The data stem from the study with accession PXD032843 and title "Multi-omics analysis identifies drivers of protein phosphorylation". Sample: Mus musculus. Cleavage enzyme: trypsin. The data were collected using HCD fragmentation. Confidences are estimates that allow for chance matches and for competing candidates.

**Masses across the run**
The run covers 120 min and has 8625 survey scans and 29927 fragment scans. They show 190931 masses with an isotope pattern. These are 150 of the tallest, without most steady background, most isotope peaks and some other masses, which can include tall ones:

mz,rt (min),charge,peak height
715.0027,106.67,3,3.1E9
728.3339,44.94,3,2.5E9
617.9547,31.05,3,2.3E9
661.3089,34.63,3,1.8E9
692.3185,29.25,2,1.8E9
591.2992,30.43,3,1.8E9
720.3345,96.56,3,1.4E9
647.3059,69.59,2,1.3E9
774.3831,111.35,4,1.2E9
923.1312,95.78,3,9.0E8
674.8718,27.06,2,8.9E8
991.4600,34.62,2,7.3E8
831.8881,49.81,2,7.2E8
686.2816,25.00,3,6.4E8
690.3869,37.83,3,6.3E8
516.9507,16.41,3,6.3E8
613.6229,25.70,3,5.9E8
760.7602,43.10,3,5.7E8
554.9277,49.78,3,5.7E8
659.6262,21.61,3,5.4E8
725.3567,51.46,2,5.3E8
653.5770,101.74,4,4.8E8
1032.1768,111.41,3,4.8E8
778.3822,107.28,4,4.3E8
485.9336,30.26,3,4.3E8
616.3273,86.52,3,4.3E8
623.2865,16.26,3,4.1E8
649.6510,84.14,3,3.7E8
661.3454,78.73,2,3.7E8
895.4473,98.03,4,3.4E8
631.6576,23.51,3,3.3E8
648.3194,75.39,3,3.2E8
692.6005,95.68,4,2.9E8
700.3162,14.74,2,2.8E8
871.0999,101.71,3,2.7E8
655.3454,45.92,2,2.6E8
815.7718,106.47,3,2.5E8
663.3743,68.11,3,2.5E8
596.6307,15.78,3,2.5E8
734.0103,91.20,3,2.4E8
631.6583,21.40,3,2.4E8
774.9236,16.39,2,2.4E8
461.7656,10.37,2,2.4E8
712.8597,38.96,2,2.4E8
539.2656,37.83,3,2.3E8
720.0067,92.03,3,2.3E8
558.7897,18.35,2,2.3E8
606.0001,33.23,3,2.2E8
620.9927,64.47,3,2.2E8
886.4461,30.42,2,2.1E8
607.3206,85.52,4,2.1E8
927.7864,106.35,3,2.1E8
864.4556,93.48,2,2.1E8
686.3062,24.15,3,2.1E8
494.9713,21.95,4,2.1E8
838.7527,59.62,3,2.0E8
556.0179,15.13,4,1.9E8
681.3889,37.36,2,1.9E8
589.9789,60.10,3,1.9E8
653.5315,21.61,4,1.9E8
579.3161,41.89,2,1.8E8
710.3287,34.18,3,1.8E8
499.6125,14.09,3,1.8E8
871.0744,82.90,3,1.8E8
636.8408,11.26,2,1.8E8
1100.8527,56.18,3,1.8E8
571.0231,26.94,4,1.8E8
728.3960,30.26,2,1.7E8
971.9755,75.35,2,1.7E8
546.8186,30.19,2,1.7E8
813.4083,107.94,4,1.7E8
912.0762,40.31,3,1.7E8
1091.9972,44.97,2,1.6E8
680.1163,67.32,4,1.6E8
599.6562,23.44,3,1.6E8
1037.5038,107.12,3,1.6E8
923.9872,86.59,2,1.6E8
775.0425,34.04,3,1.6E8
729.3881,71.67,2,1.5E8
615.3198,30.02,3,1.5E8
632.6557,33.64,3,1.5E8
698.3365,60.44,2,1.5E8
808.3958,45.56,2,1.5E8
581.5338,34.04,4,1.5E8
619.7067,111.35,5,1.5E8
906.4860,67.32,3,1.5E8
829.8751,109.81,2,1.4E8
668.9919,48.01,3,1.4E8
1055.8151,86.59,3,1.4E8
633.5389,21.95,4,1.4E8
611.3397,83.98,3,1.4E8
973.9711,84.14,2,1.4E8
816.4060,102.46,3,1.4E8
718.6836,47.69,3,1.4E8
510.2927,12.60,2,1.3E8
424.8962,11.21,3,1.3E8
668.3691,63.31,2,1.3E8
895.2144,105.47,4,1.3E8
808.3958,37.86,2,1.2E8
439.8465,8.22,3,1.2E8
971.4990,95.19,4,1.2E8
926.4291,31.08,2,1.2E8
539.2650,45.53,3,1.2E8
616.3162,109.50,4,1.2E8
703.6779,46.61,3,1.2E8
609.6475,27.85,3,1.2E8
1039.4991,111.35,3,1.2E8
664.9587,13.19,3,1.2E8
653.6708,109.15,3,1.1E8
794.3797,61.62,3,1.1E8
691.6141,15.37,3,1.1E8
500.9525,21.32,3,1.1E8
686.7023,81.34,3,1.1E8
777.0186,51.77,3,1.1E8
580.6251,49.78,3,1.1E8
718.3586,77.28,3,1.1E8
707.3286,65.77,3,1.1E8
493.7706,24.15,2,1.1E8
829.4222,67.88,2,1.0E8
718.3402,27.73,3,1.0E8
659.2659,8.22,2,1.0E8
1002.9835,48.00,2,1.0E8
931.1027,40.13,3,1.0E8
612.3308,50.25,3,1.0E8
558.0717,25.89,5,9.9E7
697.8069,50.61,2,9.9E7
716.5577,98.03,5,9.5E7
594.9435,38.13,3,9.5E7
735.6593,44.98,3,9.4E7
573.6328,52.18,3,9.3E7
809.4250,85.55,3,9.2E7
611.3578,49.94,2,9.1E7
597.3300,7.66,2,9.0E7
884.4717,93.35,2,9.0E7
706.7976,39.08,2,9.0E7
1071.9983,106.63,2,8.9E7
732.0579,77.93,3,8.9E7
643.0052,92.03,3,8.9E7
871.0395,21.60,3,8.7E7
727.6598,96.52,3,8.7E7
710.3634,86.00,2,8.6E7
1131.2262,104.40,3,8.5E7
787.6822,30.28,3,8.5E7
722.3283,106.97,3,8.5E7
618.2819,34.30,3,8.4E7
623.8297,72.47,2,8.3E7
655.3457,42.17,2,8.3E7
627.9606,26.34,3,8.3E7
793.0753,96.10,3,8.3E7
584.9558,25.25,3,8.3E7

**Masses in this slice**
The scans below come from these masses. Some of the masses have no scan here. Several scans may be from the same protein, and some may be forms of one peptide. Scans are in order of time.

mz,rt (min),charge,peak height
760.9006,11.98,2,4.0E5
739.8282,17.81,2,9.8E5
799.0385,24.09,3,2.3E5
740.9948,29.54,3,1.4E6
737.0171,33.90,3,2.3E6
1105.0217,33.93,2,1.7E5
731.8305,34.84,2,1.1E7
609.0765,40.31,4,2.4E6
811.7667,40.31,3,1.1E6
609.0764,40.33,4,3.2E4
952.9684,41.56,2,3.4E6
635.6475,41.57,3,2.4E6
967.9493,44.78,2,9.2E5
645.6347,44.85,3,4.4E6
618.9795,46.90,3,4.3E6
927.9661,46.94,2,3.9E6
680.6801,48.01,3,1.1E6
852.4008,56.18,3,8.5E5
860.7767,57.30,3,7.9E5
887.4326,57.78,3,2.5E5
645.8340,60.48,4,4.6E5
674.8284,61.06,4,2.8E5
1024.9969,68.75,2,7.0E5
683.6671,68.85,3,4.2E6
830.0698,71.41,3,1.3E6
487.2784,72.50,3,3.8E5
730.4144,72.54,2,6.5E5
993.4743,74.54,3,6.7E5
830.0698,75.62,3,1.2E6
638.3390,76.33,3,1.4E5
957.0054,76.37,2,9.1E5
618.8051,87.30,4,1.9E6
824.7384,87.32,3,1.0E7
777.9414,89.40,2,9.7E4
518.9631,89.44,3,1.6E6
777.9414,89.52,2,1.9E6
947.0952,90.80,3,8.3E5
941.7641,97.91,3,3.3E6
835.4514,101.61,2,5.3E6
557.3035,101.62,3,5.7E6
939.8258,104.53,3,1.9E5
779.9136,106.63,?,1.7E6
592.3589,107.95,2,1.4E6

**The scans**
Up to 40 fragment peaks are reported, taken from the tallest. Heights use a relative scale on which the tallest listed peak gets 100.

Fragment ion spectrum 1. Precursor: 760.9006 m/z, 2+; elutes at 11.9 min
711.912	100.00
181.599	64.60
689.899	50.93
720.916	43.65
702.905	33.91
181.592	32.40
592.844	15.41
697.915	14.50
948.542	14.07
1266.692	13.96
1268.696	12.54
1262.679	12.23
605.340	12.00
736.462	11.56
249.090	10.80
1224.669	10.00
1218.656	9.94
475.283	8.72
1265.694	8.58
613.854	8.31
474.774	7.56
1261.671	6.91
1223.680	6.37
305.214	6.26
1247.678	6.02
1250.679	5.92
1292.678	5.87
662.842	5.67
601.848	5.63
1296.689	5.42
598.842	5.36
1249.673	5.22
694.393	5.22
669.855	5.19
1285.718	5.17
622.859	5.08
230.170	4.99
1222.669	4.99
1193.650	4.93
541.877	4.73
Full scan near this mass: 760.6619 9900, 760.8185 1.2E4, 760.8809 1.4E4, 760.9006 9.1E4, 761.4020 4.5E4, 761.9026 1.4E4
Candidate peptides:
#1 (+304.21)-TS(+79.97)PDREK(+304.21) | 75%
#2 (+304.21)-T(+79.97)SPDREK(+304.21) | 15%
These differ only in where the modification sits.
Protein: Arginine/serine-rich coiled-coil protein 2 (Rsrc2, S4R2L4)
Ion assignments under the best match: y(3) (736.46), y(5) (948.54), y(5)(2+) (474.77), b(2)-H3PO4 (475.28), precursor-H3PO4(2+) (711.91), cleaved tag (305.21)

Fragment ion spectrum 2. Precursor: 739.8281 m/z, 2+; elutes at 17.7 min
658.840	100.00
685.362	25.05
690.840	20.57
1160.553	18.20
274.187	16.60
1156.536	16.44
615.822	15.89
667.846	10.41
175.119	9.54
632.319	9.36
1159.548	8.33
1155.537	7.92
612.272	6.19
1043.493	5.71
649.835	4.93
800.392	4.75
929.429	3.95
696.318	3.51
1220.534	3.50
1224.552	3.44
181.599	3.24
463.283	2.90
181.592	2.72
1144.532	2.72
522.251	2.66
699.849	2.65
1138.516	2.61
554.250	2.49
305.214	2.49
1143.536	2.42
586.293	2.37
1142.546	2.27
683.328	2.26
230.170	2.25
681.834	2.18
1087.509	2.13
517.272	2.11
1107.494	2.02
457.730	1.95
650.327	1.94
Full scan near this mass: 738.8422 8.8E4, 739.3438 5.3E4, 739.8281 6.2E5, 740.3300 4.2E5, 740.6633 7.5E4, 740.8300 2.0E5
Candidate peptides:
#1 (+304.21)-M(+15.99)EDVS(+79.97)NEVR | 99%
Protein: Versican core protein (Vcan, E9PYH0)
Ion assignments: y(1) (175.12), y(2) (274.19), y(4) (517.27), b(3) (696.32), y(5)-H3PO4 (586.29), y(6)-H3PO4 (685.36), y(7)-H3PO4 (800.39), y(8)-H3PO4 (929.43), b(3)-CH4SO (632.32), b(7)-H3PO4 (1107.49), precursor-H3PO4(2+) (690.84), cleaved tag (305.21)

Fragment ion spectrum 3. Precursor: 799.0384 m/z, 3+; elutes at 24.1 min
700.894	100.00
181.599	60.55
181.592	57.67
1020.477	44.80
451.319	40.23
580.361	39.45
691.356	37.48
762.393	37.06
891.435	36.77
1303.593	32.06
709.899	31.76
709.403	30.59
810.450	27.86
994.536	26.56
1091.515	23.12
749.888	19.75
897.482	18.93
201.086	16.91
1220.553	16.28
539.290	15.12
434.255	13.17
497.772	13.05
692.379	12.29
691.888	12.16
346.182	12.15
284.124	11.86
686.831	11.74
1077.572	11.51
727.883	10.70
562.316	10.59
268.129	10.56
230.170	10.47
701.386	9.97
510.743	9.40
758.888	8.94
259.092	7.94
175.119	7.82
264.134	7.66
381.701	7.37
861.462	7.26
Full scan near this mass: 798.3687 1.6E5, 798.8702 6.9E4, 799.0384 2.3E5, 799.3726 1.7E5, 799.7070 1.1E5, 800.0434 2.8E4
Candidate peptides:
#1 (+304.21)-EQEAEEAET(+79.97)PSTEEK(+304.21) | 99%
Protein: m7GpppX diphosphatase (Dcps, Q9DAR7)
Ion assignments: y(1) (451.32), y(2) (580.36), y(3) (709.40), y(4) (810.45), y(5) (897.48), y(6) (994.54), y(6)(2+) (497.77), b(1) (434.26), b(2) (562.32), b(3) (691.36), b(4) (762.39), b(5) (891.44), b(6) (1020.48), b(7) (1091.52), b(8) (1220.55), y(3)-NH3 (692.38), y(7)-H3PO4 (1077.57), y(7)-H3PO4(2+) (539.29), b(9)-H3PO4 (1303.59), int(EA) (201.09), int(EE) (259.09)

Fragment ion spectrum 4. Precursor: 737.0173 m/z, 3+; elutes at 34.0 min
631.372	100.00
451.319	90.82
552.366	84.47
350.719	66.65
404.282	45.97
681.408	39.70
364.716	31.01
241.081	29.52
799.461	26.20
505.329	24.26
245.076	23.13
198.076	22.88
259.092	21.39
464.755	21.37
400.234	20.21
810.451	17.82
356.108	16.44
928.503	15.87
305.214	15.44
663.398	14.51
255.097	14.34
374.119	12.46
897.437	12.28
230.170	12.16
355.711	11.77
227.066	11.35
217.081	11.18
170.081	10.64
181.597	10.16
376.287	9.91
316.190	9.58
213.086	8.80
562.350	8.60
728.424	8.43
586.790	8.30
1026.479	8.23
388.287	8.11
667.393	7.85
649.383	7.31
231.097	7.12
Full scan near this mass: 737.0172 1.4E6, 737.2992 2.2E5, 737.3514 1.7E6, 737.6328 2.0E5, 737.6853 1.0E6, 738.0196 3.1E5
Candidate peptides:
#1 (+304.21)-VTGS(+79.97)PAEEDEEETK(+304.21) | 99%
Protein: Coilin (Coil, Q5SU73)
Ion assignments: y(1) (451.32), y(2) (552.37), y(3) (681.41), y(4) (810.45), b(1) (404.28), b(2) (505.33), b(3) (562.35), b(6) (897.44), b(7) (1026.48), y(3)-H2O (663.40), b(4)-H3PO4 (631.37), b(5)-H3PO4 (728.42), b(6)-H3PO4 (799.46), b(7)-H3PO4 (928.50), a(1) (376.29), int(ET-H2O) (213.09), int(ED-CO) (217.08), int(ED-H2O) (227.07), int(ET) (231.10), int(EE-H2O) (241.08), int(ED) (245.08), int(EE) (259.09), int(EED-H2O) (356.11), int(EED) (374.12), cleaved tag (305.21)

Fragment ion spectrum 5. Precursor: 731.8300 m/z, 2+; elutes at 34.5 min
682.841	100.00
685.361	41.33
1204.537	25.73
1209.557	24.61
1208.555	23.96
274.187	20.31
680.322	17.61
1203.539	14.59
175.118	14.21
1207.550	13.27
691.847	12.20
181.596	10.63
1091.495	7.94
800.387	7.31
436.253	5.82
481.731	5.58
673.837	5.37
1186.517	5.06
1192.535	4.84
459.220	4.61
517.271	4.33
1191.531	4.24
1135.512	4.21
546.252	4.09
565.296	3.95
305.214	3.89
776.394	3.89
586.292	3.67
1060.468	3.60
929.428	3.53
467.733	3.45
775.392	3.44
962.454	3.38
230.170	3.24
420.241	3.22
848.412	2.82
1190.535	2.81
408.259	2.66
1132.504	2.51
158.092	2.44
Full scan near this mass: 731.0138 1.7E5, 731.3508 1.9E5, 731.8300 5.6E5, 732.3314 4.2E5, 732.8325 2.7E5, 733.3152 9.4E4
Against scan 2, this peptide measures about 16.00 Da lighter. The peaks in common include that scan's y(1), y(2) and y(4). Shifted by that mass: that scan's b(3) to 680.32.
Candidate peptides:
#1 (+304.21)-MEDVS(+79.97)NEVR | 99%
Protein: Versican core protein (Vcan, E9PYH0)
Ion assignments: y(1) (175.12), y(2) (274.19), y(4) (517.27), b(1) (436.25), b(2) (565.30), b(3) (680.32), y(1)-NH3 (158.09), y(5)-H3PO4 (586.29), y(6)-H3PO4 (685.36), y(7)-H3PO4 (800.39), y(8)-H3PO4 (929.43), b(5)-H3PO4 (848.41), b(6)-H3PO4 (962.45), b(7)-H3PO4 (1091.50), a(1) (408.26), precursor-H3PO4(2+) (682.84), cleaved tag (305.21)

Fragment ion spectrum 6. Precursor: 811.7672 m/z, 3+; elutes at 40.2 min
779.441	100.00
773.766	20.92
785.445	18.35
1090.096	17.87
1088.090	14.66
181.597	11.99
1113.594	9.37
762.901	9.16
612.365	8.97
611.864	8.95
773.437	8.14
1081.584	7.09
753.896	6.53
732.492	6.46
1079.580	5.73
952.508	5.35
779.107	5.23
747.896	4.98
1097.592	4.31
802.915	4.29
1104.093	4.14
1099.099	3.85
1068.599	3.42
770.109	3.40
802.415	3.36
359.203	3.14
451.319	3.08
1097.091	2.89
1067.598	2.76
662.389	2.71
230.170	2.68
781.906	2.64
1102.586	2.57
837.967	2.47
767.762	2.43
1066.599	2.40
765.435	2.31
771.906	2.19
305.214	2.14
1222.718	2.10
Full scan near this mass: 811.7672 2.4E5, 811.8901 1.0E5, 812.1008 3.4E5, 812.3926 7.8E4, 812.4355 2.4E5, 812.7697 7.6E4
Candidate peptides:
#1 (+304.21)-SNRPVS(+79.97)ADGNYRPLAK(+304.21) | 85%
Protein: Pericentriolar material 1 protein (Pcm1, Q9R0L6)
Ion assignments: y(1) (451.32), y(4) (732.49), y(8) (1222.72), y(8)(2+) (611.86), b(3) (662.39), b(8)-H3PO4 (1113.59), b(12)-H3PO4(2+) (802.42), precursor-H3PO4(3+) (779.11), cleaved tag (305.21), y(8)(2+) iso1 (612.37), b(12)-H3PO4(2+) iso1 (802.92)

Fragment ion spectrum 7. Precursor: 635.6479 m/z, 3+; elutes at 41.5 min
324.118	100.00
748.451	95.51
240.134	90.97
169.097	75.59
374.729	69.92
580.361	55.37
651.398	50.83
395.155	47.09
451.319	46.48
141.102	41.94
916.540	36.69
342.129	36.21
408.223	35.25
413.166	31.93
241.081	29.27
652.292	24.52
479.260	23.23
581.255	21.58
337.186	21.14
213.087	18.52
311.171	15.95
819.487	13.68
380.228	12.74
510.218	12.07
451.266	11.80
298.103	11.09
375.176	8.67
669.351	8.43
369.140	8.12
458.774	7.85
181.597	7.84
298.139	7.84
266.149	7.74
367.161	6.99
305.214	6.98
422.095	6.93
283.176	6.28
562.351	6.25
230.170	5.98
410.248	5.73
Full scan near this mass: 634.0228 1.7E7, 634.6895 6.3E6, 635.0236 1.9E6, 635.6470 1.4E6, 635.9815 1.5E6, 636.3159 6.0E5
Candidate peptides:
#1 (+42.01)-S(+79.97)ETAPAAPAAPAPAEK(+304.21) | 90%
#2 (+42.01)-SET(+79.97)APAAPAAPAPAEK(+304.21) | 10%
These differ only in where the modification sits.
Protein: Histone H1.4 (H1-4, P43274)
Ion assignments under the best match: y(1) (451.32), y(2) (580.36), y(3) (651.40), y(4) (748.45), y(4)(2+) (374.73), y(5) (819.49), y(5)(2+) (410.25), y(6) (916.54), y(6)(2+) (458.77), y(2)-H2O (562.35), b(2)-H3PO4 (241.08), b(3)-H3PO4 (342.13), b(3)-H2O (422.10), b(4)-H3PO4 (413.17), b(5)-H3PO4 (510.22), b(6)-H3PO4 (581.26), b(7)-H3PO4 (652.29), int(AP-CO) (141.10), int(AP) (169.10), int(APA) (240.13), int(PAP) (266.15), int(PAE) (298.14), int(APAA) (311.17), int(PAAP) (337.19), int(PAAPA) (408.22), int(PAAPAA) (479.26), cleaved tag (305.21)

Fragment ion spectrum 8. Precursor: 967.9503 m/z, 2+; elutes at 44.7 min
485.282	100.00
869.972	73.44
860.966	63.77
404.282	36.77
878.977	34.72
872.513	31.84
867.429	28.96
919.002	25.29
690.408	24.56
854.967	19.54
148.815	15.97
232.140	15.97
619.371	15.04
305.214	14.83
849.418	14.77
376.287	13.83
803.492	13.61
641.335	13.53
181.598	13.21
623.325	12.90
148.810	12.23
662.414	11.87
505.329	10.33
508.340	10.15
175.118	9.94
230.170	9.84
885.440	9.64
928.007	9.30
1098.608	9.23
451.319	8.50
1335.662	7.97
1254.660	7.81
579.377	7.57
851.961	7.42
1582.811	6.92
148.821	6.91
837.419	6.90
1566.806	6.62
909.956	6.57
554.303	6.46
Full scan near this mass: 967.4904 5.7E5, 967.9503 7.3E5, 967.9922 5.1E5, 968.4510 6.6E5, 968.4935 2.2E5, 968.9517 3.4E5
Candidate peptides:
#1 (+304.21)-VTNAIS(+79.97)PESS(+79.97)PGVGR | 98%
Protein: Pericentriolar material 1 protein (Pcm1, Q9R0L6)
Ion assignments: y(1) (175.12), y(2) (232.14), y(5) (485.28), b(1) (404.28), b(2) (505.33), b(3) (619.37), b(4) (690.41), b(5) (803.49), y(6)-H3PO4 (554.30), y(7)-H3PO4 (641.34), y(9)-H3PO4 (867.43), b(6)-H3PO4 (872.51), b(8)-H3PO4 (1098.61), a(1) (376.29), a(4) (662.41), cleaved tag (305.21)

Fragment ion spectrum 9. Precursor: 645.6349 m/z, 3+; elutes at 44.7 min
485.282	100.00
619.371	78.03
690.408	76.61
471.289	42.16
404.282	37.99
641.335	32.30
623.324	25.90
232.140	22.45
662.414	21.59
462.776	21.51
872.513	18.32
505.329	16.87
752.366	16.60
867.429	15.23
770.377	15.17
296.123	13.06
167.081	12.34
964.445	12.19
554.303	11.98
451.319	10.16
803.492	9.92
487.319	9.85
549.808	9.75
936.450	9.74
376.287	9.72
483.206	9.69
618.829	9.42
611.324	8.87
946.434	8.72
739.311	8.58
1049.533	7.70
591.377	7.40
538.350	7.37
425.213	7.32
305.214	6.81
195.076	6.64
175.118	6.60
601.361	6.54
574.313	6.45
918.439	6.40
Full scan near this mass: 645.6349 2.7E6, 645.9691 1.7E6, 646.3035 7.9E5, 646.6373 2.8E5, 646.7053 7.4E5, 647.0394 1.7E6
Same neutral mass as scan 8, at another charge and at about the same time. Recurring here: that scan's b(1), b(2), b(3), b(4), b(5), y(1), y(2) and y(5).
Candidate peptides:
#1 (+304.21)-VTNAIS(+79.97)PESS(+79.97)PGVGR | 95%
Protein: Pericentriolar material 1 protein (Pcm1, Q9R0L6)
Ion assignments: y(1) (175.12), y(2) (232.14), y(5) (485.28), y(7) (739.31), y(9)(2+) (483.21), b(1) (404.28), b(2) (505.33), b(3) (619.37), b(4) (690.41), b(5) (803.49), y(6)-H3PO4 (554.30), y(7)-H3PO4 (641.34), y(8)-H3PO4 (770.38), y(9)-H3PO4 (867.43), b(2)-H2O (487.32), b(3)-H2O (601.36), b(6)-H3PO4 (872.51), b(7)-H2O (1049.53), a(1) (376.29), a(3) (591.38), a(4) (662.41), cleaved tag (305.21)

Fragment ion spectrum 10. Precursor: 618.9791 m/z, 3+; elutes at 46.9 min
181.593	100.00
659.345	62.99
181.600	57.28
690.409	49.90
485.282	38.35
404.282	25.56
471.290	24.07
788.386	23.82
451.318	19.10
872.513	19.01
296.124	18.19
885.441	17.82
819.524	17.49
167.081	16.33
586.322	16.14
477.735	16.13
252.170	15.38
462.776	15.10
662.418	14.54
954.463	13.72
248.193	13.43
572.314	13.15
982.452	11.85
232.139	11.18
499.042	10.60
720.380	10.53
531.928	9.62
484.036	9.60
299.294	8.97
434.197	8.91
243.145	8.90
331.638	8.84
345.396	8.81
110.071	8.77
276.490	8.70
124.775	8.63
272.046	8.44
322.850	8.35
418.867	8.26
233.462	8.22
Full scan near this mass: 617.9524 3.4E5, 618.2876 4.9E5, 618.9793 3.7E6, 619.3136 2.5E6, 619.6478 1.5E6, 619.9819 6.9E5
Relative to scan 9, this peptide measures about 79.97 Da lighter. Recurring here: that scan's b(1), b(4), y(2) and y(5). Shifted by that mass: scan 9's y(7) to 659.35.
Candidate peptides:
#1 (+304.21)-VTNAIS(+79.97)PESSPGVGR | 99%
Protein: Pericentriolar material 1 protein (Pcm1, Q9R0L6)
Ion assignments: y(2) (232.14), y(5) (485.28), y(5)(2+) (243.15), y(6) (572.31), y(7) (659.35), y(8) (788.39), y(9) (885.44), b(1) (404.28), b(4) (690.41), y(10)-H3PO4 (954.46), y(10)-H3PO4(2+) (477.74), b(6)-H3PO4 (872.51), a(4) (662.42), precursor-H3PO4(3+) (586.32)

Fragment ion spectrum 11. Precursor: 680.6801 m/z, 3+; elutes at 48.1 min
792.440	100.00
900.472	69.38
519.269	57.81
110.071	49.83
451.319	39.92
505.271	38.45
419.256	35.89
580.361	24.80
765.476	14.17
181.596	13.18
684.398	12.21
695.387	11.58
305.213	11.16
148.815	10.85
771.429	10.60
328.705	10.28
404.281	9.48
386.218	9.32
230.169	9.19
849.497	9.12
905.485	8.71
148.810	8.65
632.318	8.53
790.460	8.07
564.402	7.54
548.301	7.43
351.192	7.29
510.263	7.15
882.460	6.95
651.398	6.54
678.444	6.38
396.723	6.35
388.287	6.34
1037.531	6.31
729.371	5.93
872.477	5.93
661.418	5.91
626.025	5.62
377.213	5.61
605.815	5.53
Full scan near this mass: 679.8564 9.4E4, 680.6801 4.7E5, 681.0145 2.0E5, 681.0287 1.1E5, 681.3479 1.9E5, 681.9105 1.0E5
Candidate peptides:
#1 (+304.21)-NPS(+79.97)VSEHLPDEK(+304.21) | 80%
#2 (+304.21)-NPSVS(+79.97)EHLPDEK(+304.21) | 15%
These differ only in where the modification sits.
Protein: Pericentriolar material 1 protein (Pcm1, Q9R0L6)
Ion assignments under the best match: y(1) (451.32), y(2) (580.36), y(3) (695.39), y(4) (792.44), y(4)(2+) (396.72), b(1) (419.26), b(4)-H3PO4 (684.40), b(5)-H3PO4 (771.43), b(6)-H3PO4 (900.47), b(7)-H3PO4 (1037.53), b(7)-H3PO4(2+) (519.27), immonium H (110.07), cleaved tag (305.21)

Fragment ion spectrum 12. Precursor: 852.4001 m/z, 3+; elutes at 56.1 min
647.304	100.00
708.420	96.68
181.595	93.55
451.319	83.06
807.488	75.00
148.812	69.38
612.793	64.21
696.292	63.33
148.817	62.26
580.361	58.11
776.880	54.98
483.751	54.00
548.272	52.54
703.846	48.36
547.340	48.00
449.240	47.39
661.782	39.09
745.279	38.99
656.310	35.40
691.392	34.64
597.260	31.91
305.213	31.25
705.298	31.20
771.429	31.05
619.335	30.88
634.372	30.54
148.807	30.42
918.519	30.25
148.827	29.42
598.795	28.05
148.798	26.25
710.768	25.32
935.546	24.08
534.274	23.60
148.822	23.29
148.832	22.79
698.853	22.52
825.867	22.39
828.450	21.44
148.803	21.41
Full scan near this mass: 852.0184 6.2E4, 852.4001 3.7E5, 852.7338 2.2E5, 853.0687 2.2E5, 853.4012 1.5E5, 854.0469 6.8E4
Candidate peptides:
#1 (+304.21)-LESHGS(+79.97)S(+79.97)EESLQVQEK(+304.21) | 99%
Protein: Versican core protein (Vcan, E9PYH0)
Ion assignments: y(1) (451.32), y(2) (580.36), y(3) (708.42), y(4) (807.49), y(5) (935.55), b(2) (547.34), b(3) (634.37), b(4) (771.43), b(5) (828.45), b(9)(2+) (710.77), y(3)-NH3 (691.39), y(5)-NH3 (918.52), b(6)-H3PO4(2+) (449.24), b(8)-H3PO4(2+) (597.26), b(9)-H3PO4(2+) (661.78), b(10)-H3PO4(2+) (705.30), b(10)-H2O(2+) (745.28), b(12)-H3PO4(2+) (825.87), cleaved tag (305.21)

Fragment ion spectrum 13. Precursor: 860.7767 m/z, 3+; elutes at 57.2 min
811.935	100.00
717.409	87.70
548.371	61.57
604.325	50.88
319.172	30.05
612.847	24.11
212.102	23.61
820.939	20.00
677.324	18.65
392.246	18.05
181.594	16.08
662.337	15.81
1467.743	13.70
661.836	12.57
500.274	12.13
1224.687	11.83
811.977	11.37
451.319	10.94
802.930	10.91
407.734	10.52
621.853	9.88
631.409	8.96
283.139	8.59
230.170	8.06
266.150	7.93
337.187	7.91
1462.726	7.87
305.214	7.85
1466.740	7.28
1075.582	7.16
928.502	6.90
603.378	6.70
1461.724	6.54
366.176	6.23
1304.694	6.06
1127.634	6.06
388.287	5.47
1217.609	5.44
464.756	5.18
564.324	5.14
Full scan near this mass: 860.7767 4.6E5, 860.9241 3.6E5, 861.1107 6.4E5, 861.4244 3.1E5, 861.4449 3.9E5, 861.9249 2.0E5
Candidate peptides:
#1 (+304.21)-SPDLPNATSAPPAAQET(+79.97)PK(+304.21) | 99%
Protein: Protein phosphatase 1J (Ppm1j, Q149T7)
Ion assignments: y(1) (451.32), y(2) (548.37), y(9)(2+) (661.84), b(1) (392.25), b(3) (604.33), b(4) (717.41), b(6) (928.50), y(3)-H3PO4 (631.41), y(8)-H3PO4 (1127.63), y(8)-H3PO4(2+) (564.32), y(9)-H3PO4 (1224.69), y(9)-H3PO4(2+) (612.85), y(11)-H2O (1462.73), int(PN) (212.10), int(APP) (266.15), int(PNA) (283.14), int(APPA) (337.19), cleaved tag (305.21), y(9)(2+) iso1 (662.34)

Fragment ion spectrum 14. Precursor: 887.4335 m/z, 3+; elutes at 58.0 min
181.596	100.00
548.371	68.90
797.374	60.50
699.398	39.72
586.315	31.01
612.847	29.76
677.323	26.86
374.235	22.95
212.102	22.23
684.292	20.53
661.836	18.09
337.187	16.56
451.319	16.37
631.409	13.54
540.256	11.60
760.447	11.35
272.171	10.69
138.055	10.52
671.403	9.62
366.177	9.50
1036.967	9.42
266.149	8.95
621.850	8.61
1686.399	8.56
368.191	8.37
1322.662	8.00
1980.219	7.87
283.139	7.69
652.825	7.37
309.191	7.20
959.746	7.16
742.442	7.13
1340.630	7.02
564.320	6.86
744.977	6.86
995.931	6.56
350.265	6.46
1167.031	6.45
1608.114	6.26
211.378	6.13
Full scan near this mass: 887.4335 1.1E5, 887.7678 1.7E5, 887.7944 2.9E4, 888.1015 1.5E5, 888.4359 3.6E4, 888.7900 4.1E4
Compared with scan 13, this peptide measures about 79.97 Da heavier. Shared peaks include scan 13's y(1), y(2) and y(9)(2+). Moved by the same mass: that scan's b(3) to 684.29, b(4) to 797.37.
Candidate peptides:
#1 (+304.21)-S(+79.97)PDLPNATSAPPAAQET(+79.97)PK(+304.21) | 90%
Protein: Protein phosphatase 1J (Ppm1j, Q149T7)
Ion assignments: y(1) (451.32), y(2) (548.37), y(9) (1322.66), y(9)(2+) (661.84), b(3) (684.29), b(4) (797.37), y(3)-H3PO4 (631.41), y(4)-H3PO4 (760.45), y(8)-H3PO4(2+) (564.32), y(9)-H3PO4(2+) (612.85), y(9)-H2O(2+) (652.83), b(3)-H3PO4 (586.32), b(4)-H3PO4 (699.40), int(PN) (212.10), int(APP) (266.15), int(PNA) (283.14), int(APPA) (337.19), int(PAAQ) (368.19)

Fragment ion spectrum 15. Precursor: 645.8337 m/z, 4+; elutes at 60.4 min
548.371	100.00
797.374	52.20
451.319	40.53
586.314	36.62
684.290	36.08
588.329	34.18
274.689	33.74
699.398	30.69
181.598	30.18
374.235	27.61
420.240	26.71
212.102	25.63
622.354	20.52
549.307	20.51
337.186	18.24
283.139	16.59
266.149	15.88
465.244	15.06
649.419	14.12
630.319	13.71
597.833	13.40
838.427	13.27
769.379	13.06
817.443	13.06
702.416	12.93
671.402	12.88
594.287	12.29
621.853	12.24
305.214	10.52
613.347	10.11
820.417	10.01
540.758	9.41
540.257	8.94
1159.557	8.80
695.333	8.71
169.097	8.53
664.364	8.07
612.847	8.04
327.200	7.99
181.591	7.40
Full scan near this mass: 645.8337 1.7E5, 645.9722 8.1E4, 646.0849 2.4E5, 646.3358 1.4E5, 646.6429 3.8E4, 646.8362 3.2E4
Relative to scan 14, this peptide measures about 79.97 Da lighter. Shared peaks include scan 14's b(3), b(4), y(1) and y(2). Shifted by that mass, divided by the ion's charge: that scan's y(9)(2+) to 621.85.
Candidate peptides:
#1 (+304.21)-S(+79.97)PDLPNATSAPPAAQETPK(+304.21) | 90%
Protein: Protein phosphatase 1J (Ppm1j, Q149T7)
Ion assignments: y(1) (451.32), y(2) (548.37), y(2)(2+) (274.69), y(3) (649.42), y(9)(2+) (621.85), b(3) (684.29), b(4) (797.37), y(9)-H2O(2+) (612.85), b(3)-H3PO4 (586.31), b(4)-H3PO4 (699.40), a(4) (769.38), int(AP) (169.10), int(PN) (212.10), int(APP) (266.15), int(PNA) (283.14), int(APPA) (337.19), int(PPAAQ) (465.24), int(PPAAQE) (594.29), cleaved tag (305.21), y(9)-H2O(2+) iso1 (613.35)

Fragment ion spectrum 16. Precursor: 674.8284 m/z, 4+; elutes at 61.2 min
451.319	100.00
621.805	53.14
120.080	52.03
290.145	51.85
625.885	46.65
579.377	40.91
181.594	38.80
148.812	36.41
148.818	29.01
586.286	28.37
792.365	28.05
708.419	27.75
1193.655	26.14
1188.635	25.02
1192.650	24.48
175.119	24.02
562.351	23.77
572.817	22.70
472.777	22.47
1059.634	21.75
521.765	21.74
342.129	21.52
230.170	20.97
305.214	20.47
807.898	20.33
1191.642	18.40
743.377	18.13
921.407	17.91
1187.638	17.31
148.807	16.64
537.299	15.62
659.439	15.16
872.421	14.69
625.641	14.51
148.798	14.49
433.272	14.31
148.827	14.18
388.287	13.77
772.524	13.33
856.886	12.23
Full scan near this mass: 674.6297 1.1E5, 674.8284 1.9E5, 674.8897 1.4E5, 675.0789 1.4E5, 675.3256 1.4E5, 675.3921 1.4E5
Candidate peptides:
#1 (+304.21)-RSS(+79.97)LVDEAPEDEEFEQK(+304.21) | 65%
#2 (+304.21)-RS(+79.97)SLVDEAPEDEEFEQK(+304.21) | 30%
These differ only in where the modification sits.
Protein: Pericentriolar material 1 protein (Pcm1, Q9R0L6)
Ion assignments under the best match: y(1) (451.32), y(2) (579.38), y(3) (708.42), b(6)(2+) (521.77), b(7)(2+) (586.29), b(8)(2+) (621.81), b(11)(2+) (792.37), b(12)(2+) (856.89), b(13)(2+) (921.41), y(2)-NH3 (562.35), b(6)-H3PO4(2+) (472.78), b(7)-H3PO4(2+) (537.30), b(8)-H3PO4(2+) (572.82), b(11)-H3PO4(2+) (743.38), b(12)-H3PO4(2+) (807.90), b(13)-H3PO4(2+) (872.42), int(PED) (342.13), immonium F (120.08), cleaved tag (305.21)

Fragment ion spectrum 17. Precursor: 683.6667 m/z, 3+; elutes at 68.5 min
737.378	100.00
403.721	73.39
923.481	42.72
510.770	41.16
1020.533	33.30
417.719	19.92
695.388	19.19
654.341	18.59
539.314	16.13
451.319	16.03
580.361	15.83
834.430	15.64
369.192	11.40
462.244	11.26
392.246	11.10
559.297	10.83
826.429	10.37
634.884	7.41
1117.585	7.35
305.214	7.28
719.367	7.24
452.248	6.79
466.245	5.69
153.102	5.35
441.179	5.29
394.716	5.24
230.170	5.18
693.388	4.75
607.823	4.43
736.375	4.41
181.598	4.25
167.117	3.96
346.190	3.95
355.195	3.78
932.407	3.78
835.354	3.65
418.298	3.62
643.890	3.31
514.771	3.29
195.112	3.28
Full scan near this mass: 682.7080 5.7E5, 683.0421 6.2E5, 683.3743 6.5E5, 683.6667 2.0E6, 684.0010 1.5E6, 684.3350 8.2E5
Candidate peptides:
#1 (+304.21)-SFDT(+79.97)PPPPMDEK(+304.21) | 99%
Protein: Phosphoglycerate mutase 2 (Pgam2, O70250)
Ion assignments: y(1) (451.32), y(2) (580.36), y(3) (695.39), y(4) (826.43), y(5) (923.48), y(5)(2+) (462.24), y(6) (1020.53), y(6)(2+) (510.77), y(7) (1117.59), y(7)(2+) (559.30), y(8)(2+) (607.82), b(1) (392.25), b(2) (539.31), b(3) (654.34), b(4) (835.35), b(5) (932.41), b(4)-H3PO4 (737.38), b(5)-H3PO4 (834.43), int(PP-CO) (167.12), int(PP) (195.11), int(PPMD) (441.18), cleaved tag (305.21)

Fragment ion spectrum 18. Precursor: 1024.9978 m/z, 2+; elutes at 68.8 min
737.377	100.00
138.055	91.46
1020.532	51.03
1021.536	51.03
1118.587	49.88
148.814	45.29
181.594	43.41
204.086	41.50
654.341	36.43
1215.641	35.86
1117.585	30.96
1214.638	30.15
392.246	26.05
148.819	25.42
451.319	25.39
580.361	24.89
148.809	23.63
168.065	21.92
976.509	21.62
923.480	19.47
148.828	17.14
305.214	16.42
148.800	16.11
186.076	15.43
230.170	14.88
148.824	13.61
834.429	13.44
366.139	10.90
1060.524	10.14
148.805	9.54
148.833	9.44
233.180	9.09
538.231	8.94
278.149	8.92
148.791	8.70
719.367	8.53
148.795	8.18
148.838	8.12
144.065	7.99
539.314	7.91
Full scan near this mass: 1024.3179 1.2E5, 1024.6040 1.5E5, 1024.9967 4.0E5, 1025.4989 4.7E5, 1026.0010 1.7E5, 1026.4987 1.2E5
Same neutral mass as scan 17, at another charge and at about the same time. The peaks in common include that scan's b(1), b(2), b(3), y(1), y(2), y(5), y(6) and y(7).
Candidate peptides:
#1 (+304.21)-SFDT(+79.97)PPPPMDEK(+304.21) | 99%
Protein: Phosphoglycerate mutase 2 (Pgam2, O70250)
Ion assignments: y(1) (451.32), y(2) (580.36), y(5) (923.48), y(6) (1020.53), y(7) (1117.59), y(8) (1214.64), b(1) (392.25), b(2) (539.31), b(3) (654.34), b(4)-H3PO4 (737.38), b(5)-H3PO4 (834.43), int(PPPMD) (538.23), cleaved tag (305.21), y(6) iso1 (1021.54), y(8) iso1 (1215.64)

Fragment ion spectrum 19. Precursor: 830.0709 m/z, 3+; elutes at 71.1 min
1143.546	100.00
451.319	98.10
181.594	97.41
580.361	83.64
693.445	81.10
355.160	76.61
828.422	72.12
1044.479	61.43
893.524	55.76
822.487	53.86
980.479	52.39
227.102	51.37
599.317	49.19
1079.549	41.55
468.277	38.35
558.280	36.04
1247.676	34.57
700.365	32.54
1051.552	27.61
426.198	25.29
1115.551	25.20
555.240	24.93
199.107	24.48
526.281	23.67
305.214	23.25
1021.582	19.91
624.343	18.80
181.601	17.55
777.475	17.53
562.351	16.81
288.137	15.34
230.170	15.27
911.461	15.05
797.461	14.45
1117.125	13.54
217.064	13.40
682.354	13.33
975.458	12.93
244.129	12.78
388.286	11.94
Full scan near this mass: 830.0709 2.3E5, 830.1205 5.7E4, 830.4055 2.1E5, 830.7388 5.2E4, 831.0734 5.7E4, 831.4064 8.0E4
Candidate peptides:
#1 (+304.21)-YMTQM(+15.99)S(+79.97)VPEQAELEK(+304.21) | 99%
Protein: Pericentriolar material 1 protein (Pcm1, Q9R0L6)
Ion assignments: y(1) (451.32), y(2) (580.36), y(3) (693.45), y(4) (822.49), y(5) (893.52), y(6) (1021.58), y(8) (1247.68), y(8)(2+) (624.34), b(1) (468.28), b(2) (599.32), b(3) (700.37), b(4) (828.42), b(5) (975.46), y(2)-H2O (562.35), b(3)-H2O (682.35), b(5)-CH4SO (911.46), b(6)-H3PO4 (1044.48), b(7)-H3PO4 (1143.55), int(PE-CO) (199.11), int(PE) (227.10), int(PEQ) (355.16), int(PEQA) (426.20), int(PEQAE) (555.24), cleaved tag (305.21)

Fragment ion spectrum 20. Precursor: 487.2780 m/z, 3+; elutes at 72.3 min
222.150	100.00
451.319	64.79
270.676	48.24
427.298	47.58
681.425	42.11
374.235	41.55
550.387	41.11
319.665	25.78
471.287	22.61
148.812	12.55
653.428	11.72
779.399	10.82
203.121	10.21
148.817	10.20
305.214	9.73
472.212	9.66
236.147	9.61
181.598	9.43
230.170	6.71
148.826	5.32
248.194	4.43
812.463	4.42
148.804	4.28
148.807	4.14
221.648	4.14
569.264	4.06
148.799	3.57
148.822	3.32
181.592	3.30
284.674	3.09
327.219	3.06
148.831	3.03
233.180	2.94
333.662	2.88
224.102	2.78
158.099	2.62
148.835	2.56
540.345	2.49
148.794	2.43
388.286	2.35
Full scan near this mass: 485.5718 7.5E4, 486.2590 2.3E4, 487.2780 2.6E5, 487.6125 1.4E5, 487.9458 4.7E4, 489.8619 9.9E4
Candidate peptides:
#1 (+304.21)-S(+79.97)PPLMVK(+304.21) | 99%
Protein: Rho GTPase-activating protein 24 (Arhgap24, Q8C4V1)
Ion assignments: y(1) (451.32), y(2) (550.39), y(3) (681.43), b(1) (472.21), b(2) (569.26), b(4) (779.40), b(2)-H3PO4 (471.29), b(5)-H3PO4 (812.46), cleaved tag (305.21)

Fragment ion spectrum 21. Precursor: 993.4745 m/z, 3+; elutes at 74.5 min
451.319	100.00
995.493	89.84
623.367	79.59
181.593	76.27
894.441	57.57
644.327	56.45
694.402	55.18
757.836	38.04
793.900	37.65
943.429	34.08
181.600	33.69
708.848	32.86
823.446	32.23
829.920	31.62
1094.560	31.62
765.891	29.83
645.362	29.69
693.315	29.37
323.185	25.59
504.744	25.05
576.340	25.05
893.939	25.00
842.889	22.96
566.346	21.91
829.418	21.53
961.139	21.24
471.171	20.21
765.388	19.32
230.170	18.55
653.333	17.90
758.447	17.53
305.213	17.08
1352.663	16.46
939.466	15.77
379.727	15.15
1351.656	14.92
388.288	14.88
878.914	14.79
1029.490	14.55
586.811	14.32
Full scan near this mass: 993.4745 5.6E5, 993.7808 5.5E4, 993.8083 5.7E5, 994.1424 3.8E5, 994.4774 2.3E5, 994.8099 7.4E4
Candidate peptides:
#1 (+304.21)-RDS(+79.97)LTSPEDELGAEVGDEAGDK(+304.21) | 98%
Protein: Protein FAM171A2 (Fam171a2, A2A699)
Ion assignments: y(1) (451.32), y(2) (566.35), y(3) (623.37), y(4) (694.40), y(5) (823.45), y(7) (995.49), y(8) (1094.56), y(11) (1351.66), b(2) (576.34), b(9)(2+) (693.32), b(10)(2+) (757.84), b(12)(2+) (842.89), b(3)-H3PO4 (645.36), b(3)-H3PO4(2+) (323.19), b(4)-H3PO4 (758.45), b(4)-H3PO4(2+) (379.73), b(5)-H2O (939.47), b(8)-H3PO4(2+) (586.81), b(9)-H3PO4(2+) (644.33), b(10)-H3PO4(2+) (708.85), b(11)-H3PO4(2+) (765.39), b(12)-H3PO4(2+) (793.90), b(13)-H3PO4(2+) (829.42), b(14)-H3PO4(2+) (893.94), b(17)-H3PO4(2+) (1029.49), int(PEDE) (471.17), cleaved tag (305.21), b(11)-H3PO4(2+) iso1 (765.89), b(13)-H3PO4(2+) iso1 (829.92), y(11) iso1 (1352.66)

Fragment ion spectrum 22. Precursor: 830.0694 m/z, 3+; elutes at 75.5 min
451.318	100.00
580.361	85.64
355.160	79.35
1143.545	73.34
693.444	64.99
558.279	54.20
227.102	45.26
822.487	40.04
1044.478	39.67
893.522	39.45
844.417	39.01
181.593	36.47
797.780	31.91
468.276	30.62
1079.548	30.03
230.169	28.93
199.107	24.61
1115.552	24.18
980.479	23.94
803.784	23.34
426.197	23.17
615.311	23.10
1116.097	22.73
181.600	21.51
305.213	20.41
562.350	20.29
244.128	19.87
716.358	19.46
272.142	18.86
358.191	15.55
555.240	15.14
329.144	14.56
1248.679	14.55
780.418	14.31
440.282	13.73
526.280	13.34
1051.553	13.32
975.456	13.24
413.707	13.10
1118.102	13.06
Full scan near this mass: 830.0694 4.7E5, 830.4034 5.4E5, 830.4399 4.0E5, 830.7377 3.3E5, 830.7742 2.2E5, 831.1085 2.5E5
The same precursor as scan 19, but 4 min later. A modification may sit on another residue here, which would move the fragments between the two sites. Recurring here: that scan's b(1), b(5), y(1), y(2), y(3), y(4) and y(5).
Candidate peptides:
#1 (+304.21)-YM(+15.99)TQMS(+79.97)VPEQAELEK(+304.21) | 99%
Protein: Pericentriolar material 1 protein (Pcm1, Q9R0L6)
Ion assignments: y(1) (451.32), y(2) (580.36), y(3) (693.44), y(4) (822.49), y(5) (893.52), b(1) (468.28), b(2) (615.31), b(3) (716.36), b(4) (844.42), b(5) (975.46), y(2)-H2O (562.35), b(4)-CH4SO (780.42), b(6)-H3PO4 (1044.48), b(7)-H3PO4 (1143.55), a(1) (440.28), int(PE-CO) (199.11), int(PE) (227.10), int(EQA) (329.14), int(PEQ) (355.16), int(PEQA) (426.20), int(PEQAE) (555.24), cleaved tag (305.21)

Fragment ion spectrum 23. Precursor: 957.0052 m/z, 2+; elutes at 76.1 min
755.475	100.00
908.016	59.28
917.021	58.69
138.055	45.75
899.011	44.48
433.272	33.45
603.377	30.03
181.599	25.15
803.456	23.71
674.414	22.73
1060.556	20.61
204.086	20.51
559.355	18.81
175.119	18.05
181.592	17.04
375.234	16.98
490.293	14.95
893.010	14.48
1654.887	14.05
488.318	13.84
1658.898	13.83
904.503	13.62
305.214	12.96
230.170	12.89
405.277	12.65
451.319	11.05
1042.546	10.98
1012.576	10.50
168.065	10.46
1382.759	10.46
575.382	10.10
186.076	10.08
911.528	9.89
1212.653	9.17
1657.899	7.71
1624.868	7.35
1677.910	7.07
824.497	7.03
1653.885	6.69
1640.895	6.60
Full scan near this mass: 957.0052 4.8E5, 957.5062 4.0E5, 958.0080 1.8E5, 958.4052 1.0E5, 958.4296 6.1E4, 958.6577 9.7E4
Candidate peptides:
#1 (+304.21)-QGLAETSS(+79.97)PVAISLR | 98%
Protein: Pericentriolar material 1 protein (Pcm1, Q9R0L6)
Ion assignments: y(1) (175.12), y(3) (375.23), y(4) (488.32), y(5) (559.36), y(7) (755.48), b(1) (433.27), b(2) (490.29), b(3) (603.38), b(4) (674.41), b(5) (803.46), b(6) (904.50), y(8)-H3PO4 (824.50), y(9)-H3PO4 (911.53), y(10)-H3PO4 (1012.58), y(12)-H3PO4 (1212.65), y(14)-H3PO4 (1382.76), b(8)-H3PO4 (1060.56), a(1) (405.28), a(3) (575.38), precursor-H3PO4(2+) (908.02), cleaved tag (305.21)

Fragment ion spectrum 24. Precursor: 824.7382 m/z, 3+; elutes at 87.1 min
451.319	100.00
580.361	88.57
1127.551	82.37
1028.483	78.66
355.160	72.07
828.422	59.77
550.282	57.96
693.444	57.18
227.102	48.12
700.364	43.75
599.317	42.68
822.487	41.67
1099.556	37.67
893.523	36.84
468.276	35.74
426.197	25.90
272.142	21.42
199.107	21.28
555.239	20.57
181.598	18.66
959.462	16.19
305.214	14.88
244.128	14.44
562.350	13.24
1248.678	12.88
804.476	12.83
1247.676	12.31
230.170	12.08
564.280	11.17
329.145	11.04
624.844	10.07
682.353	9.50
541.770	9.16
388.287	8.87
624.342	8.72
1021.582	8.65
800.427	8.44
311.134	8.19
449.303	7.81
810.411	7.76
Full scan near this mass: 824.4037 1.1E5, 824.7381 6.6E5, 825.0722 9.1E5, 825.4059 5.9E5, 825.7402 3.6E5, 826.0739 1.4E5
Relative to scan 22, this peptide measures about 15.99 Da lighter. Recurring here: scan 22's b(1), y(1), y(2), y(3), y(4) and y(5). Moved by the same mass: scan 22's b(2) to 599.32, b(3) to 700.36, b(4) to 828.42, b(5) to 959.46.
Candidate peptides:
#1 (+304.21)-YMTQMS(+79.97)VPEQAELEK(+304.21) | 99%
Protein: Pericentriolar material 1 protein (Pcm1, Q9R0L6)
Ion assignments: y(1) (451.32), y(2) (580.36), y(3) (693.44), y(4) (822.49), y(5) (893.52), y(6) (1021.58), y(8) (1247.68), y(8)(2+) (624.34), b(1) (468.28), b(2) (599.32), b(3) (700.36), b(4) (828.42), b(5) (959.46), y(2)-H2O (562.35), y(4)-H2O (804.48), b(3)-H2O (682.35), b(4)-H2O (810.41), b(6)-H3PO4 (1028.48), b(7)-H3PO4 (1127.55), a(4) (800.43), int(PE-CO) (199.11), int(PE) (227.10), int(EQA-H2O) (311.13), int(EQA) (329.15), int(PEQ) (355.16), int(PEQA) (426.20), int(PEQAE) (555.24), cleaved tag (305.21), y(8)(2+) iso1 (624.84), y(8) iso1 (1248.68)

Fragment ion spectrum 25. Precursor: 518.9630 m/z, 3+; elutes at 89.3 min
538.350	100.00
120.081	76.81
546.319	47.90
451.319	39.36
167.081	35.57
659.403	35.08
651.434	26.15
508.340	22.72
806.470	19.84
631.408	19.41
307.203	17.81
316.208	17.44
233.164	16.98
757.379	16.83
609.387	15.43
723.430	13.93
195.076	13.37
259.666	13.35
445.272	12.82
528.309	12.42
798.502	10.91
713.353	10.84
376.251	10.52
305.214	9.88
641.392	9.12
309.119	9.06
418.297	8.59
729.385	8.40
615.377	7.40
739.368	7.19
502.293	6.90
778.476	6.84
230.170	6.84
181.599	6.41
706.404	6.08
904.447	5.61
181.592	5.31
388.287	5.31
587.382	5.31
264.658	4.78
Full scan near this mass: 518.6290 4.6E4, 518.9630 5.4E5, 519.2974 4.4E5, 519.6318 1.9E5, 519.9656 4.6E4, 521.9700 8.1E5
Candidate peptides:
#1 (+304.21)-AS(+79.97)TIFLSK(+304.21) | 95%
Protein: Cyclin-Y (Ccny, Q8BGU5) (or a close relative)
Ion assignments: y(1) (451.32), y(2) (538.35), y(3) (651.43), y(4) (798.50), b(1) (376.25), b(4) (757.38), b(5) (904.45), b(2)-H3PO4 (445.27), b(3)-H3PO4 (546.32), b(4)-H3PO4 (659.40), b(4)-H2O (739.37), b(5)-H3PO4 (806.47), a(4) (729.39), immonium F (120.08), cleaved tag (305.21)

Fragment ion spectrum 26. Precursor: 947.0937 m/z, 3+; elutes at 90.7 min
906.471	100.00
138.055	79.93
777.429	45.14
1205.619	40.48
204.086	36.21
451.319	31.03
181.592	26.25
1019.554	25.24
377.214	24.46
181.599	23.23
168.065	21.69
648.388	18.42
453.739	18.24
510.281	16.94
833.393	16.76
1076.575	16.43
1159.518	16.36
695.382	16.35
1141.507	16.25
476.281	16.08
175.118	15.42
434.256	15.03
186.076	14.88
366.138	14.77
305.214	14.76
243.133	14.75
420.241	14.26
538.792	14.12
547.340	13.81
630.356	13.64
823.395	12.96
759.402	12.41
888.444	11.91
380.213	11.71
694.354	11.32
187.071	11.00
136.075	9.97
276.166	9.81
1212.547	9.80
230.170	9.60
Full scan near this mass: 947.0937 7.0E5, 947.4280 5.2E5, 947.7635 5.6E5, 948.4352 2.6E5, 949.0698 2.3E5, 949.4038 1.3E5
Candidate peptides:
#1 (+304.21)-ELTEELGELEASS(+79.97)DEEAM(+15.99)VTTR | 50%
#2 (+304.21)-ELTEELGELEAS(+79.97)SDEEAM(+15.99)VTTR | 45%
These differ only in where the modification sits.
Protein: Ankyrin 2, brain (Ank2, S4R2Q9)
Ion assignments under the best match: y(1) (175.12), y(2) (276.17), y(3) (377.21), y(4) (476.28), y(6) (694.35), y(7) (823.40), b(1) (434.26), b(2) (547.34), b(3) (648.39), b(4) (777.43), b(5) (906.47), b(6) (1019.55), b(7) (1076.58), b(8) (1205.62), y(6)-CH4SO (630.36), y(7)-CH4SO (759.40), y(8)-CH4SO (888.44), int(GE) (187.07), int(EL) (243.13), cleaved tag (305.21)

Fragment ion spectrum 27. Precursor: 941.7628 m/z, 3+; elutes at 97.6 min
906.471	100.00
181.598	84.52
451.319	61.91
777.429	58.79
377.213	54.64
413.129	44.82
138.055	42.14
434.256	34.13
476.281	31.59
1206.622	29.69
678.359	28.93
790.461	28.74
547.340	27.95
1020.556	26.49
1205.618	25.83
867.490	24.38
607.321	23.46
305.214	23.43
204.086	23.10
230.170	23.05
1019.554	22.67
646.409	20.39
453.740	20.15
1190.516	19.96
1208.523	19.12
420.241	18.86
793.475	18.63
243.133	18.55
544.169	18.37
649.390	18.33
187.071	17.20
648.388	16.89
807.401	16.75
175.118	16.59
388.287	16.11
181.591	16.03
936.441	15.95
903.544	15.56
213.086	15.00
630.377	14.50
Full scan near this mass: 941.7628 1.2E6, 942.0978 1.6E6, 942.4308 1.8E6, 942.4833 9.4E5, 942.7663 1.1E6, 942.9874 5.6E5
Candidate peptides:
#1 (+304.21)-ELTEELGELEASS(+79.97)DEEAMVTTR | 50%
#2 (+304.21)-ELTEELGELEAS(+79.97)SDEEAMVTTR | 50%
These differ only in where the modification sits.
Protein: Ankyrin 2, brain (Ank2, S4R2Q9)
Ion assignments under the best match: y(1) (175.12), y(3) (377.21), y(4) (476.28), y(5) (607.32), y(6) (678.36), y(7) (807.40), y(8) (936.44), b(1) (434.26), b(2) (547.34), b(3) (648.39), b(4) (777.43), b(5) (906.47), b(6) (1019.55), b(8) (1205.62), b(3)-H2O (630.38), int(GE) (187.07), int(EL) (243.13), cleaved tag (305.21), b(6) iso1 (1020.56), b(8) iso1 (1206.62)

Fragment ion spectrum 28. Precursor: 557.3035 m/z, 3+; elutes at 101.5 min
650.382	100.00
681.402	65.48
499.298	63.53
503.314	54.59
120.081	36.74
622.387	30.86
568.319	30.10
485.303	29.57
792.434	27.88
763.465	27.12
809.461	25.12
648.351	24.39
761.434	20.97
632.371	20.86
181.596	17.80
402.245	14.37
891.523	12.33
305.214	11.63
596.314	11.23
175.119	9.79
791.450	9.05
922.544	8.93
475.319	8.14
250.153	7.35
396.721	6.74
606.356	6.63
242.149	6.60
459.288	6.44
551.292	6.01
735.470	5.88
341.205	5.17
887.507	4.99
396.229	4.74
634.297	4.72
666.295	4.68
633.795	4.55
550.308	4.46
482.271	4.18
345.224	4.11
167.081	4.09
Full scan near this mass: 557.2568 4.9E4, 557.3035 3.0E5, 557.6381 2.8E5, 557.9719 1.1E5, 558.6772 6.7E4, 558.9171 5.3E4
Candidate peptides:
#1 (+304.21)-PTFLQLS(+79.97)PGGLR | 99%
Protein: Protein phosphatase 1J (Ppm1j, Q149T7)
Ion assignments: y(1) (175.12), y(3) (345.22), y(4) (402.25), y(5) (499.30), y(5)(2+) (250.15), y(6) (666.30), b(2) (503.31), b(3) (650.38), b(4) (763.47), b(5) (891.52), y(5)-NH3 (482.27), y(6)-H3PO4 (568.32), y(7)-H3PO4 (681.40), y(7)-H3PO4(2+) (341.21), y(8)-H3PO4 (809.46), y(9)-H3PO4 (922.54), b(2)-H2O (485.30), b(3)-H2O (632.37), a(2) (475.32), a(3) (622.39), a(4) (735.47), int(LQ) (242.15), immonium F (120.08), cleaved tag (305.21)

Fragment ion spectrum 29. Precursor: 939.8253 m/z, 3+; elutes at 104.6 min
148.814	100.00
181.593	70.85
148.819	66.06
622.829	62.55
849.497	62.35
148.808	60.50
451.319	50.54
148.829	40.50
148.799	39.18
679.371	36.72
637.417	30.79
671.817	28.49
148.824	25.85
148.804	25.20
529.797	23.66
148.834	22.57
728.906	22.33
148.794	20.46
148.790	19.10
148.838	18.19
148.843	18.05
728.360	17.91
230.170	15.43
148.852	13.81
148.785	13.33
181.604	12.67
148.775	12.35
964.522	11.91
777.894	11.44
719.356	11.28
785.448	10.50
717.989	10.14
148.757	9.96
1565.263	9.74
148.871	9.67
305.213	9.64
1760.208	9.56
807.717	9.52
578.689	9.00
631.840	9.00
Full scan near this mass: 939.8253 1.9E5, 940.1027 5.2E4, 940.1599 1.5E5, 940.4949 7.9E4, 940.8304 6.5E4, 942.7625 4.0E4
Candidate peptides:
#1 (+304.21)-GRISVGS(+79.97)DADLVIWDPDSVK(+304.21) | 65%
#2 (+304.21)-GRIS(+79.97)VGSDADLVIWDPDSVK(+304.21) | 25%
These differ only in where the modification sits.
Protein: Dihydropyrimidinase-related protein 2 (Dpysl2, O08553)
Ion assignments under the best match: y(1) (451.32), y(3) (637.42), y(5) (849.50), y(6) (964.52), b(10)(2+) (671.82), b(11)(2+) (728.36), b(12)(2+) (777.89), b(8)-H3PO4(2+) (529.80), b(10)-H3PO4(2+) (622.83), b(11)-H3PO4(2+) (679.37), b(11)-H2O(2+) (719.36), b(12)-H3PO4(2+) (728.91), b(13)-H3PO4(2+) (785.45), cleaved tag (305.21)

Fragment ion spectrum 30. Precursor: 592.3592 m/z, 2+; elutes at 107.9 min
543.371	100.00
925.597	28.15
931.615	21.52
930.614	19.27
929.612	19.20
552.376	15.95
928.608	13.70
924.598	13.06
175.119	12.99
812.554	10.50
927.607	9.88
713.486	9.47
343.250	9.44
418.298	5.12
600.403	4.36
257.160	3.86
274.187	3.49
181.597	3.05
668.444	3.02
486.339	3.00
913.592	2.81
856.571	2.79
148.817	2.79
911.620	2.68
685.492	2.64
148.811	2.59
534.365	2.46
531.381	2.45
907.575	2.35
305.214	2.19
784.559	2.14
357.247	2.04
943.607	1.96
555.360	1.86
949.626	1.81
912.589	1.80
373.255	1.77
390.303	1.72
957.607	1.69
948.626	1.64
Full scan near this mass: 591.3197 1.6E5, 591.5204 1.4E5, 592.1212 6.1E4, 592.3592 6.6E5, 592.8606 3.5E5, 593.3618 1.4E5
Candidate peptides:
#1 (+304.21)-LLS(+79.97)LVVR | 50%
#2 (+304.21)-LIS(+79.97)LVVR | 50%
The I/L forms fit the peaks equally well.
Protein: G-protein coupled receptor 182 (Gpr182, P43142) (or a close relative)
Ion assignments under the best match: y(1) (175.12), y(2) (274.19), y(3) (373.26), y(4) (486.34), b(1) (418.30), b(2) (531.38), y(2)-NH3 (257.16), y(5)-H3PO4 (555.36), y(6)-H3PO4 (668.44), b(3)-H3PO4 (600.40), b(4)-H3PO4 (713.49), b(5)-H3PO4 (812.55), b(6)-H3PO4 (911.62), a(1) (390.30), precursor-H3PO4(2+) (543.37), cleaved tag (305.21)

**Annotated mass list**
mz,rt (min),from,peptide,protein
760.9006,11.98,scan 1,(+304.21)-TS(+79.97)PDREK(+304.21) (site uncertain),Rsrc2
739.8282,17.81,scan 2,(+304.21)-M(+15.99)EDVS(+79.97)NEVR,Vcan
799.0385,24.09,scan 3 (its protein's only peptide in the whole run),(+304.21)-EQEAEEAET(+79.97)PSTEEK(+304.21),Dcps (rests on one peptide)
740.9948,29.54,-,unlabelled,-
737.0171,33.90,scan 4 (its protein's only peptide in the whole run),(+304.21)-VTGS(+79.97)PAEEDEEETK(+304.21),Coil (rests on one peptide)
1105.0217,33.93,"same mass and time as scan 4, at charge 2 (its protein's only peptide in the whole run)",(+304.21)-VTGS(+79.97)PAEEDEEETK(+304.21),Coil (rests on one peptide)
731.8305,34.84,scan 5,(+304.21)-MEDVS(+79.97)NEVR,Vcan
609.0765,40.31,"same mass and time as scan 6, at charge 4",(+304.21)-SNRPVS(+79.97)ADGNYRPLAK(+304.21),Pcm1
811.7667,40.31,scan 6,(+304.21)-SNRPVS(+79.97)ADGNYRPLAK(+304.21),Pcm1
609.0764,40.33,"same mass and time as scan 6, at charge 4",(+304.21)-SNRPVS(+79.97)ADGNYRPLAK(+304.21),Pcm1
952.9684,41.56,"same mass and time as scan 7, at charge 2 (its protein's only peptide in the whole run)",(+42.01)-S(+79.97)ETAPAAPAAPAPAEK(+304.21) (site uncertain),H1-4 (rests on one peptide)
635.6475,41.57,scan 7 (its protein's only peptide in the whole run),(+42.01)-S(+79.97)ETAPAAPAAPAPAEK(+304.21) (site uncertain),H1-4 (rests on one peptide)
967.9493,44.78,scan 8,(+304.21)-VTNAIS(+79.97)PESS(+79.97)PGVGR,Pcm1
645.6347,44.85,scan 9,(+304.21)-VTNAIS(+79.97)PESS(+79.97)PGVGR,Pcm1
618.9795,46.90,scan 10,(+304.21)-VTNAIS(+79.97)PESSPGVGR,Pcm1
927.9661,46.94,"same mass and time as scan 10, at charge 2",(+304.21)-VTNAIS(+79.97)PESSPGVGR,Pcm1
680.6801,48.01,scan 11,(+304.21)-NPS(+79.97)VSEHLPDEK(+304.21) (site uncertain),Pcm1
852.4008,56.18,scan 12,(+304.21)-LESHGS(+79.97)S(+79.97)EESLQVQEK(+304.21),Vcan
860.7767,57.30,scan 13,(+304.21)-SPDLPNATSAPPAAQET(+79.97)PK(+304.21),Ppm1j
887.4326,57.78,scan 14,(+304.21)-S(+79.97)PDLPNATSAPPAAQET(+79.97)PK(+304.21),Ppm1j
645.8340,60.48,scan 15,(+304.21)-S(+79.97)PDLPNATSAPPAAQETPK(+304.21),Ppm1j
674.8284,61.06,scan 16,(+304.21)-RSS(+79.97)LVDEAPEDEEFEQK(+304.21) (site uncertain),Pcm1
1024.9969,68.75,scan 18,(+304.21)-SFDT(+79.97)PPPPMDEK(+304.21),Pgam2
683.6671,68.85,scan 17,(+304.21)-SFDT(+79.97)PPPPMDEK(+304.21),Pgam2
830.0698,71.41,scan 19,(+304.21)-YMTQM(+15.99)S(+79.97)VPEQAELEK(+304.21),Pcm1
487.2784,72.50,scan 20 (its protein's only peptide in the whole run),(+304.21)-S(+79.97)PPLMVK(+304.21),Arhgap24 (rests on one peptide)
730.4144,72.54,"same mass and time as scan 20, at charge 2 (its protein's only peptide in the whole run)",(+304.21)-S(+79.97)PPLMVK(+304.21),Arhgap24 (rests on one peptide)
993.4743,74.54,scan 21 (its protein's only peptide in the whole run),(+304.21)-RDS(+79.97)LTSPEDELGAEVGDEAGDK(+304.21),Fam171a2 (rests on one peptide)
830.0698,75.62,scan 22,(+304.21)-YM(+15.99)TQMS(+79.97)VPEQAELEK(+304.21),Pcm1
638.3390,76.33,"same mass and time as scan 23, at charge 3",(+304.21)-QGLAETSS(+79.97)PVAISLR,Pcm1
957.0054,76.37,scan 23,(+304.21)-QGLAETSS(+79.97)PVAISLR,Pcm1
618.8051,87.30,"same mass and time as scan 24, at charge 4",(+304.21)-YMTQMS(+79.97)VPEQAELEK(+304.21),Pcm1
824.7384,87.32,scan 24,(+304.21)-YMTQMS(+79.97)VPEQAELEK(+304.21),Pcm1
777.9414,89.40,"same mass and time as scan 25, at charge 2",(+304.21)-AS(+79.97)TIFLSK(+304.21),Ccny (or a close relative)
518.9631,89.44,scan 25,(+304.21)-AS(+79.97)TIFLSK(+304.21),Ccny (or a close relative)
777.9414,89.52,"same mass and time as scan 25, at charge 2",(+304.21)-AS(+79.97)TIFLSK(+304.21),Ccny (or a close relative)
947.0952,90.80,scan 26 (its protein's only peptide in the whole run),(+304.21)-ELTEELGELEASS(+79.97)DEEAM(+15.99)VTTR (site uncertain),Ank2 (rests on one peptide)
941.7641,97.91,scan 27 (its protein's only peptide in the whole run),(+304.21)-ELTEELGELEASS(+79.97)DEEAMVTTR (site uncertain),Ank2 (rests on one peptide)
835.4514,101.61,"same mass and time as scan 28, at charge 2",(+304.21)-PTFLQLS(+79.97)PGGLR,Ppm1j
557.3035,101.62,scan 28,(+304.21)-PTFLQLS(+79.97)PGGLR,Ppm1j
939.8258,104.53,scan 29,(+304.21)-GRISVGS(+79.97)DADLVIWDPDSVK(+304.21) (site uncertain),Dpysl2
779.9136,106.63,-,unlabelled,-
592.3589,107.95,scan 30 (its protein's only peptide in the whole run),(+304.21)-LLS(+79.97)LVVR (I or L uncertain),Gpr182 (or a close relative) (rests on one peptide)

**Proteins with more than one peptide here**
- Scans 2, 5 and 12: 2 peptides of Versican core protein (Vcan, E9PYH0). These scans cover residues 2277-2285 and 2576-2591 of its 3354 residues.
- Scans 6, 8, 9, 10, 11, 16, 19, 22, 23 and 24: 6 peptides of Pericentriolar material 1 protein (Pcm1, Q9R0L6). These scans cover residues 60-74, 88-102, 382-393, 643-659, 852-866 and 952-967 of its 2025 residues.
- Scans 13, 14, 15 and 28: 2 peptides of Protein phosphatase 1J (Ppm1j, Q149T7). These scans cover residues 25-43 and 69-80 of its 507 residues.